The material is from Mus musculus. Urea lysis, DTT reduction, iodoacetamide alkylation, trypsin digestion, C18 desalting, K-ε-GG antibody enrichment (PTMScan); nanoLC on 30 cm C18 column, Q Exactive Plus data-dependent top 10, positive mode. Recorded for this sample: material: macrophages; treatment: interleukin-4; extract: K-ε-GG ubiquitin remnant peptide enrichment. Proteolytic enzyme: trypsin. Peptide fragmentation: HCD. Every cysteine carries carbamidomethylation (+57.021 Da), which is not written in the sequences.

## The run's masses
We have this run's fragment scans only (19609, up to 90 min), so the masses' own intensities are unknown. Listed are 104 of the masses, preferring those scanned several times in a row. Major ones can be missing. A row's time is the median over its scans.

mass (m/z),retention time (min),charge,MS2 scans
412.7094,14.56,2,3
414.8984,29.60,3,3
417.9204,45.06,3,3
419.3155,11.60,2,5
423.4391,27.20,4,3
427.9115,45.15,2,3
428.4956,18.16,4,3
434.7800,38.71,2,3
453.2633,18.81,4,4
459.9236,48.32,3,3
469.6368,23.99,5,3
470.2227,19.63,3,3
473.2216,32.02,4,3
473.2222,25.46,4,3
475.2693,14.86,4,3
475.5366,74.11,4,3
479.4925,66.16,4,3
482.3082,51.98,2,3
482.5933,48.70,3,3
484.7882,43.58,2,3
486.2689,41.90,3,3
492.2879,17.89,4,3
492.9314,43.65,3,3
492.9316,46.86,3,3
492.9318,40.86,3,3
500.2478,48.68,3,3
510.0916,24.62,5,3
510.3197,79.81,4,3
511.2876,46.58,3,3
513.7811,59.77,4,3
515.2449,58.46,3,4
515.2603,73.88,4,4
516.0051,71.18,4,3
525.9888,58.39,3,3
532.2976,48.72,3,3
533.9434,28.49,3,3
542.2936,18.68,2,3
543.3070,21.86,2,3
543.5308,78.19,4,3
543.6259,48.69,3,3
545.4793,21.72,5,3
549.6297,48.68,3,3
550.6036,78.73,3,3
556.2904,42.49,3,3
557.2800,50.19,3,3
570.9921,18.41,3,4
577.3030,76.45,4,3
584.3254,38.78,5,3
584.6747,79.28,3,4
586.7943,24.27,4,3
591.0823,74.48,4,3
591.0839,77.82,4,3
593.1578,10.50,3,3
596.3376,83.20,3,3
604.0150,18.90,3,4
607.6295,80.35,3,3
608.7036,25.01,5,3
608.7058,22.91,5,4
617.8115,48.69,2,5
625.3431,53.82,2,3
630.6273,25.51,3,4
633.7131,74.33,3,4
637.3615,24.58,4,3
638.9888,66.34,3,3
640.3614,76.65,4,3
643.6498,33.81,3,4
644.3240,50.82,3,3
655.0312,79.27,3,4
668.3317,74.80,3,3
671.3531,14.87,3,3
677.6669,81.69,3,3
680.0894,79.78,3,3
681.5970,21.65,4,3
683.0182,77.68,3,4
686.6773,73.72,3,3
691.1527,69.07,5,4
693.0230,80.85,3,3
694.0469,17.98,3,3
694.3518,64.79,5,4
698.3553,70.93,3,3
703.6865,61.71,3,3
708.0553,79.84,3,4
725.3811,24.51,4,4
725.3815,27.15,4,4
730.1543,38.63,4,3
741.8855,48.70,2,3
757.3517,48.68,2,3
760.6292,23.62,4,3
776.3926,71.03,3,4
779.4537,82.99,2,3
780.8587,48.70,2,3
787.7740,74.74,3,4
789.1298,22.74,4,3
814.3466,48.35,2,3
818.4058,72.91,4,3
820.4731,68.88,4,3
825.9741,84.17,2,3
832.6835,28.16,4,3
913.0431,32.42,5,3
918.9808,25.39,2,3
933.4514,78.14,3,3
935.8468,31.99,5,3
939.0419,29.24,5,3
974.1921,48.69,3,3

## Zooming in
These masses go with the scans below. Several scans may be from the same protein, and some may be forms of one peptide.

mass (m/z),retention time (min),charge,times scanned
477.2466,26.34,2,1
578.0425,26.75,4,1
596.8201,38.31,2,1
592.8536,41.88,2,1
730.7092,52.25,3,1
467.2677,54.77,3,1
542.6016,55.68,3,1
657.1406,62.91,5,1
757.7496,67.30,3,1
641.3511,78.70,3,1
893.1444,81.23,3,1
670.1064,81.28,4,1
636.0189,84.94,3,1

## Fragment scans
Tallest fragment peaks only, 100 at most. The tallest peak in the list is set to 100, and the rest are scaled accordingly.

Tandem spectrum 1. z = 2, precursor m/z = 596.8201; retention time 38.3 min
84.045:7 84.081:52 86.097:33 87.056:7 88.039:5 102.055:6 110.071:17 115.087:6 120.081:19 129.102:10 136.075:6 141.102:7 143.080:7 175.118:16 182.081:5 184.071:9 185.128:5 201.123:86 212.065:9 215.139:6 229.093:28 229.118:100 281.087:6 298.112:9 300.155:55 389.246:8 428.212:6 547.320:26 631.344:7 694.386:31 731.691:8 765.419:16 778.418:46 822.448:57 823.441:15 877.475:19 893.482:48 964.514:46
Labelled peaks: 389.246 is y2, 547.320 is y4, 694.386 is y5, 765.419 is y6, 822.448 is y7, 893.482 is y8, 964.514 is y9, 229.118 is b2, 300.155 is b3, 428.212 is b5, 129.102 is y1-H2O, 88.039 is a1, 201.123 is a2, 115.087 is int. AA-CO, 143.080 is int. AA, 185.128 is int. LA, 84.081 is Imm-K-NH3, 86.097 is Imm-L/I, 120.081 is Imm-F
Shortlist:
1) DLAAGAFGTK(+114.04)K: highly likely, 95%

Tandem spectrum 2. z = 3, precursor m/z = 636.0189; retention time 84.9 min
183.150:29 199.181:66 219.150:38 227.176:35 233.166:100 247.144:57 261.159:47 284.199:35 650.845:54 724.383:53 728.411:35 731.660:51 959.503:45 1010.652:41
Labelled peaks: 959.503 is y8, 650.845 is y11^2, 247.144 is b2, 724.383 is b12^2, 219.150 is a2
Shortlist:
1) FVLVFPLMYHSLNGIR: highly likely, 90%

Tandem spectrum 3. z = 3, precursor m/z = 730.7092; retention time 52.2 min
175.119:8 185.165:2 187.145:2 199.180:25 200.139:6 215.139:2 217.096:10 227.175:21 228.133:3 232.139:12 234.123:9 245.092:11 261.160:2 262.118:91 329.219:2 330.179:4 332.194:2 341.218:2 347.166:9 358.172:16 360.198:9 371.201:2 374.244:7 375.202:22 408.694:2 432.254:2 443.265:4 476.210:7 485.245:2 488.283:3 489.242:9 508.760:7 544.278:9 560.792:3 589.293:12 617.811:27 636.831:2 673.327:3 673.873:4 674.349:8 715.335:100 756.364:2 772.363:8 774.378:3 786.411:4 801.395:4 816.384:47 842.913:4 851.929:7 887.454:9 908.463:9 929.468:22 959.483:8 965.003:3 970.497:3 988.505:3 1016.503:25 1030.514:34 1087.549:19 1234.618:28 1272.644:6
Labelled peaks: 175.119 is y1, 360.198 is y3, 489.242 is y4, 715.335 is y6, 358.172 is y6^2, 816.384 is y7, 408.694 is y7^2, 929.468 is y8, 1030.514 is y9, 1272.644 is y10, 636.831 is y10^2, 801.395 is y13^2, 908.463 is y15^2, 965.003 is y16^2, 262.118 is b2, 375.202 is b3, 488.283 is b4, 842.913 is y14-H2O^2, 245.092 is b2-NH3, 234.123 is a2, 187.145 is int. LT-CO, 199.180 is int. IL-CO, 200.139 is int. NI-CO, 215.139 is int. LT, 227.175 is int. IL, 228.133 is int. NI, 341.218 is int. NIL, 371.201 is int. QK(+114.04), 485.245 is int. NQK(+114.04)
Shortlist:
1) FNILTSNQK(+114.04)TLTPEEGQR: almost certain, 99%

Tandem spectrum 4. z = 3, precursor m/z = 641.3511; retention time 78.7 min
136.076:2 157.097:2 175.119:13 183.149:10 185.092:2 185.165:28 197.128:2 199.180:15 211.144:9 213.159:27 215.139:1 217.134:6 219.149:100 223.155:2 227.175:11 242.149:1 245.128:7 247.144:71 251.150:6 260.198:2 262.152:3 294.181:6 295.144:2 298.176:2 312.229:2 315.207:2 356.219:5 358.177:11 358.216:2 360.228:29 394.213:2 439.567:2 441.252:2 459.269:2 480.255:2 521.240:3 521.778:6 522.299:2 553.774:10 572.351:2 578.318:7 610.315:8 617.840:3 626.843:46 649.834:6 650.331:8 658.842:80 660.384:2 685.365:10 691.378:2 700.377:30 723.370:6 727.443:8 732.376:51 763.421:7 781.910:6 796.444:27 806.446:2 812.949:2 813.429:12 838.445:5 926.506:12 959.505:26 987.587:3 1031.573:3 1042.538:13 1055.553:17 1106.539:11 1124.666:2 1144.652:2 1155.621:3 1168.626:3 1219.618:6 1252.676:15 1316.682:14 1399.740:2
Relative to scan 2, this peptide measures about 16.00 Da heavier. Shared peaks include that scan's b2 and y8. Shifted by that mass, divided by the ion's charge: scan 2's y11^2 to 658.842.
Labelled peaks: 175.119 is y1, 459.269 is y4, 572.351 is y5, 796.444 is y7, 959.505 is y8, 480.255 is y8^2, 1106.539 is y9, 553.774 is y9^2, 1219.618 is y10, 610.315 is y10^2, 1316.682 is y11, 658.842 is y11^2, 732.376 is y12^2, 781.910 is y13^2, 838.445 is y14^2, 247.144 is b2, 360.228 is b3, 1042.538 is y9-CH4SO, 521.778 is y9-CH4SO^2, 1155.621 is y10-CH4SO, 578.318 is y10-CH4SO^2, 1252.676 is y11-CH4SO, 626.843 is y11-CH4SO^2, 649.834 is y11-H2O^2, 650.331 is y11-NH3^2, 1399.740 is y12-CH4SO, 700.377 is y12-CH4SO^2, 723.370 is y12-H2O^2, 219.149 is a2, 183.149 is int. PL-CO, 185.165 is int. VL-CO, 211.144 is int. PL, 213.159 is int. VL, 217.134 is int. FP-CO, 245.128 is int. FP, 312.229 is int. VLV, 358.177 is int. PLM(+15.99), 521.240 is int. PLM(+15.99)Y, 136.076 is Imm-Y
Shortlist:
1) FVLVFPLM(+15.99)YHSLNGIR: almost certain, 99%
Probable co-eluting peptide: LLELQYFISR, 2+, precursor 641.36. Ions: 227.175 is b2, 262.152 is y2, 356.219 is b3, 522.299 is y4, 685.365 is y5, 813.429 is y6, 926.506 is y7, 1055.553 is y8, 1168.626 is y9

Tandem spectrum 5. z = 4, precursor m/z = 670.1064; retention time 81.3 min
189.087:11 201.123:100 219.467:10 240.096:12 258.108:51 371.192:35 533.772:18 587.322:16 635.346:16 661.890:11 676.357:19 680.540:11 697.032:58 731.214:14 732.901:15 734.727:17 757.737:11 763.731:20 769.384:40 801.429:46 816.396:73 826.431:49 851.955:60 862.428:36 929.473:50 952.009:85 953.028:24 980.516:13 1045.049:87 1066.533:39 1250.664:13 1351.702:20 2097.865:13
Labelled peaks: 587.322 is y5, 816.396 is y7, 929.473 is y8, 1066.533 is y9, 533.772 is y9^2, 1250.664 is y11, 1351.702 is y12, 676.357 is y12^2, 732.901 is y13^2, 801.429 is y14^2, 851.955 is y15^2, 952.009 is y17^2, 1045.049 is y18^2, 697.032 is y18^3, 734.727 is y19^3, 763.731 is y20^3, 826.431 is y22^3, 201.123 is b2, 862.428 is b8, 371.192 is b4-H2O, 189.087 is int. ST
Shortlist:
1) SLSTSLWSLTHLTALHLNDNNLAR: almost certain, 99%

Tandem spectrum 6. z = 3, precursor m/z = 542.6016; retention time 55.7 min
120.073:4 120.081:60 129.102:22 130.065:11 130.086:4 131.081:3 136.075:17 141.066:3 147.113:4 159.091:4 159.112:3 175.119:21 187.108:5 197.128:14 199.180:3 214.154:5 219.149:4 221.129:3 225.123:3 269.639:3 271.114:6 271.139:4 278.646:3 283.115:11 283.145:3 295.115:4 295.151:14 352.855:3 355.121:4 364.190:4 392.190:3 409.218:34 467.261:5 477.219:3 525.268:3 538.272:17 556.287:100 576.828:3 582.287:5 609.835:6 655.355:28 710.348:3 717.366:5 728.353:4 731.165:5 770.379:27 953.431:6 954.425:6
Labelled peaks: 175.119 is y1, 409.218 is y3, 556.287 is y4, 278.646 is y4^2, 655.355 is y5, 770.379 is y6, 728.353 is b5, 392.190 is y3-NH3, 538.272 is y4-H2O, 269.639 is y4-H2O^2, 225.123 is b2-NH3, 467.261 is b3-NH3, 582.287 is b4-NH3, 710.348 is b5-H2O, 953.431 is b7-H2O, 477.219 is b7-H2O^2, 214.154 is a2, 120.081 is Imm-F
Shortlist:
1) QLK(+114.04)DEQDVFSFR: almost certain, 99%

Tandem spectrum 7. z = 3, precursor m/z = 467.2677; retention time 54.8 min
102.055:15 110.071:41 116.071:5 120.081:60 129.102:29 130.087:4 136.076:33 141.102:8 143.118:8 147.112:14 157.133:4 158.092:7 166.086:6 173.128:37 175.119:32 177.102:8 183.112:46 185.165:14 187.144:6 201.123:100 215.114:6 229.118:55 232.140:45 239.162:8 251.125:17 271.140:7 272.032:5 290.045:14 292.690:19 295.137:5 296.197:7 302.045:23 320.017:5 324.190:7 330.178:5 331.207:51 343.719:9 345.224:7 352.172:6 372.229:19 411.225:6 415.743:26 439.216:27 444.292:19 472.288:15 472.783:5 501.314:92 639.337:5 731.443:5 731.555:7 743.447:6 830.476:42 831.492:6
Labelled peaks: 175.119 is y1, 232.140 is y2, 331.207 is y3, 444.292 is y4, 501.314 is y5, 743.447 is y6, 372.229 is y6^2, 830.476 is y7, 415.743 is y7^2, 472.288 is y8^2, 229.118 is b2, 158.092 is y1-NH3, 215.114 is y2-NH3, 324.190 is b3-H2O, 439.216 is b4-H2O, 639.337 is b6-H2O, 102.055 is a1, 201.123 is a2, 330.178 is int. SK(+114.04)
Shortlist:
1) EVLDISK(+114.04)GLVGR: almost certain, 99%

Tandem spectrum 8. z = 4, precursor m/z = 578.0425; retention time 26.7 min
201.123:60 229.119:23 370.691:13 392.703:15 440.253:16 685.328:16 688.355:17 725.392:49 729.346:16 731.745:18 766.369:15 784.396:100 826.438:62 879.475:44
Labelled peaks: 440.253 is y4, 725.392 is y7, 826.438 is y8, 229.119 is b2, 784.396 is b7, 392.703 is b7^2, 201.123 is a2
Shortlist:
1) VESRPTNPSEGSK(+114.04)TGDLGHVK: highly likely, 90%

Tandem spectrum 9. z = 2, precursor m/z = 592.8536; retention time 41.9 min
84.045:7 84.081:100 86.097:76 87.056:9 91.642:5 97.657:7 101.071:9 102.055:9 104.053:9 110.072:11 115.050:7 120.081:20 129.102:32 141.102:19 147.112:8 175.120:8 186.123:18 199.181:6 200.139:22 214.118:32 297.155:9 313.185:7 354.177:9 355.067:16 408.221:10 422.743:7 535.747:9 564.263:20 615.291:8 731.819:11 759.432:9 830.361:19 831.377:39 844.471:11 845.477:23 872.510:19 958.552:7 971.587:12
Labelled peaks: 147.112 is y1, 759.432 is y5, 872.510 is y6, 971.587 is y7, 214.118 is b2, 313.185 is b3, 129.102 is y1-H2O, 87.056 is a1, 186.123 is a2, 84.045 is Imm-E-H2O, 84.081 is Imm-K-NH3, 86.097 is Imm-L/I, 101.071 is Imm-Q, 102.055 is Imm-E
Shortlist:
1) NVVLEQLK(+114.04)K: almost certain, 99%

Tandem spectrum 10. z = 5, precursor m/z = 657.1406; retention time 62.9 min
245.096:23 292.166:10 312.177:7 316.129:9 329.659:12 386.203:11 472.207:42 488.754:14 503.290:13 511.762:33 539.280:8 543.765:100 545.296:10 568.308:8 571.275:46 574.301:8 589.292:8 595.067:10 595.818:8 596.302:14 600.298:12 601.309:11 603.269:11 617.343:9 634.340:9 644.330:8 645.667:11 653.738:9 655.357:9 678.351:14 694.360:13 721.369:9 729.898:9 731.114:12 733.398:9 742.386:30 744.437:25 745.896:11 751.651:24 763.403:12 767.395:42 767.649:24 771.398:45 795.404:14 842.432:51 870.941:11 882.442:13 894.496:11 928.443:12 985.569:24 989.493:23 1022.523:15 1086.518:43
Labelled peaks: 312.177 is y2, 472.207 is y3, 571.275 is y4, 329.659 is y5^2, 771.398 is y6, 386.203 is y6^2, 842.432 is y7, 1086.518 is y9, 543.765 is y9^2, 600.298 is y10^2, 882.442 is y14^2, 989.493 is y16^2, 596.302 is b11^2, 1022.523 is y9-CH4SO, 511.762 is y9-CH4SO^2, 568.308 is y10-CH4SO^2, 644.330 is b12-NH3^2, 694.360 is b13-H2O^2, 653.738 is prec-NH3^5, 245.096 is int. PM(+15.99), 292.166 is int. YK
Shortlist:
1) NTSSNRPLSPHLTIYKWSLPM(+15.99)ALSVCHR: highly likely, 90%

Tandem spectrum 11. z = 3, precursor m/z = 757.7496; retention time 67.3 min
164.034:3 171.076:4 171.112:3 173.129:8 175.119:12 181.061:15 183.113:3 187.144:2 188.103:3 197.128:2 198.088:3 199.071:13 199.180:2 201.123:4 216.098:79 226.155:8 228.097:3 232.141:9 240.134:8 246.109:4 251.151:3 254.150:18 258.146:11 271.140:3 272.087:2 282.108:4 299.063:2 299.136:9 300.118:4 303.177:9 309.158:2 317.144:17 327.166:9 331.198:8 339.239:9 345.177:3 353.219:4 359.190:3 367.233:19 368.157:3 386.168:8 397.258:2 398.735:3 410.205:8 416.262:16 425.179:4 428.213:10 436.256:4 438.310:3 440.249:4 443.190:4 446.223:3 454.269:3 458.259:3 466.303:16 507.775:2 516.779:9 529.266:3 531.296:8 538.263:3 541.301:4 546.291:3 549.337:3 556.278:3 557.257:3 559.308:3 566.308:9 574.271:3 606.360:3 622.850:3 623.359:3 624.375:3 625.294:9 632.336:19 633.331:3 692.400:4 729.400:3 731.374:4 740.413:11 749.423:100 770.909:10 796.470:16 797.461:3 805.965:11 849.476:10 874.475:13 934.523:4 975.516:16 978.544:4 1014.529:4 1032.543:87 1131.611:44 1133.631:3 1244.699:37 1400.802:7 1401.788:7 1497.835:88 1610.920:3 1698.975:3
Labelled peaks: 175.119 is y1, 232.141 is y2, 303.177 is y3, 416.262 is y4, 632.336 is y6, 874.475 is y7, 975.516 is y8, 1032.543 is y9, 516.779 is y9^2, 1131.611 is y10, 566.308 is y10^2, 1244.699 is y11, 622.850 is y11^2, 1497.835 is y14, 749.423 is y14^2, 1610.920 is y15, 805.965 is y15^2, 849.476 is y16^2, 934.523 is y18^2, 216.098 is b2, 317.144 is b3, 1014.529 is y9-H2O, 507.775 is y9-H2O^2, 740.413 is y14-H2O^2, 198.088 is b2-H2O, 199.071 is b2-NH3, 299.136 is b3-H2O, 300.118 is b3-NH3, 386.168 is b4-H2O, 443.190 is b5-H2O, 556.278 is b6-H2O, 557.257 is b6-NH3, 188.103 is a2, 171.112 is int. GI, 173.129 is int. IS-CO, 183.113 is int. IS-H2O, 201.123 is int. IS, 228.097 is int. TSG-H2O, 240.134 is int. SGI-H2O, 246.109 is int. TSG, 254.150 is int. PGV, 258.146 is int. SGI, 345.177 is int. SGIS, 359.190 is int. TSGI, 367.233 is int. LPGV, 466.303 is int. PGVLV
Shortlist:
1) SQTSGISLPGVLVGTK(+114.04)TDLAGR: almost certain, 99%

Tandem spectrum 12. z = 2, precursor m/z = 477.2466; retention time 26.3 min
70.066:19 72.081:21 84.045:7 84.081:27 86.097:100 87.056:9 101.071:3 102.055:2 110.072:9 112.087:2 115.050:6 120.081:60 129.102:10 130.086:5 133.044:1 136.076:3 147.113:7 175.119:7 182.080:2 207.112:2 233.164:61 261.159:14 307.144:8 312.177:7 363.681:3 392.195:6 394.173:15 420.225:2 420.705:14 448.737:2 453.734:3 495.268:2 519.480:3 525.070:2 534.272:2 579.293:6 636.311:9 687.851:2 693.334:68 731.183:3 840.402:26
Labelled peaks: 147.113 is y1, 307.144 is y2, 394.173 is y3, 636.311 is y4, 693.334 is y5, 840.402 is y6, 420.705 is y6^2, 261.159 is b2, 129.102 is y1-H2O, 130.086 is y1-NH3, 233.164 is a2, 84.081 is Imm-K-NH3, 86.097 is Imm-L/I, 120.081 is Imm-F, 133.044 is Imm-C(cam)
Shortlist:
1) LFGK(+114.04)SCK: almost certain, 99%

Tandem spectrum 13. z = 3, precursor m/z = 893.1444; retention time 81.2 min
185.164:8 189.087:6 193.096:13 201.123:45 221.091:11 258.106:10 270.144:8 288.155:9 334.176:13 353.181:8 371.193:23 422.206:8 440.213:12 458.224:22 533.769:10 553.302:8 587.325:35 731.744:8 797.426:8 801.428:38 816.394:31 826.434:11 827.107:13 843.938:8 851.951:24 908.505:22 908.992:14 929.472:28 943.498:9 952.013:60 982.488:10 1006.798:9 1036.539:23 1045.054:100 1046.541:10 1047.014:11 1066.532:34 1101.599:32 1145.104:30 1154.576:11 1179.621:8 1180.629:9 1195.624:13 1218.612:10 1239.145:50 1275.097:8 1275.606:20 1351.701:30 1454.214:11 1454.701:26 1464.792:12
The same neutral mass as scan 5, in a different charge state and at about the same time. Shared peaks include scan 5's y9, y9^2, y12, y14^2, y15^2, y17^2, y18^2 and y22^3.
Labelled peaks: 587.325 is y5, 816.394 is y7, 929.472 is y8, 1066.532 is y9, 533.769 is y9^2, 1179.621 is y10, 1351.701 is y12, 1464.792 is y13, 801.428 is y14^2, 851.951 is y15^2, 908.505 is y16^2, 952.013 is y17^2, 1045.054 is y18^2, 1101.599 is y19^2, 1145.104 is y20^2, 1195.624 is y21^2, 1239.145 is y22^2, 826.434 is y22^3, 201.123 is b2, 288.155 is b3, 943.498 is y17-NH3^2, 1036.539 is y18-NH3^2, 270.144 is b3-H2O, 371.193 is b4-H2O, 458.224 is b5-H2O, 797.426 is b15-H2O^2, 189.087 is int. ST, 1180.629 is y10 13C
Shortlist:
1) SLSTSLWSLTHLTALHLNDNNLAR: highly likely, 90%

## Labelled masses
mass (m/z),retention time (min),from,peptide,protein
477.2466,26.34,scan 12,LFGK(+114.04)SCK,Stat2
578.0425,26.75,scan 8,VESRPTNPSEGSK(+114.04)TGDLGHVK,Trappc9
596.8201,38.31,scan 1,DLAAGAFGTK(+114.04)K,Hltf
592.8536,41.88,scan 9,NVVLEQLK(+114.04)K,Hltf
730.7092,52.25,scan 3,FNILTSNQK(+114.04)TLTPEEGQR,Stat2
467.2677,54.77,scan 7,EVLDISK(+114.04)GLVGR,Stat2
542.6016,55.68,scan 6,QLK(+114.04)DEQDVFSFR,Stat2
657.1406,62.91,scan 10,NTSSNRPLSPHLTIYKWSLPM(+15.99)ALSVCHR,Sdhc
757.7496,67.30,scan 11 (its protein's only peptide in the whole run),SQTSGISLPGVLVGTK(+114.04)TDLAGR,Ift27 (rests on one peptide)
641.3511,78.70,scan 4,FVLVFPLM(+15.99)YHSLNGIR,Sdhc
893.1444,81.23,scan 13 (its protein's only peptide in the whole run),SLSTSLWSLTHLTALHLNDNNLAR,Cnot6l (rests on one peptide)
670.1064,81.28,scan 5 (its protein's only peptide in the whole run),SLSTSLWSLTHLTALHLNDNNLAR,Cnot6l (rests on one peptide)
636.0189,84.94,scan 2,FVLVFPLMYHSLNGIR,Sdhc

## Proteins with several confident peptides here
- Scans 1 and 9: 2 peptides of Helicase-like transcription factor (Hltf, Q6PCN7). These scans cover residues 158-166 and 973-983 of its 1003 residues.
- Scans 2, 4 and 10: 2 peptides of Succinate dehydrogenase cytochrome b560 subunit, mitochondrial (Sdhc, Q9CZB0). These scans cover residues 45-72 and 118-133 of its 169 residues.
- Scans 3, 6, 7 and 12: 4 peptides of Signal transducer and activator of transcription (Stat2, Q3UDU1). These scans cover residues 164-175, 211-222, 375-392 and 522-528 of its 931 residues.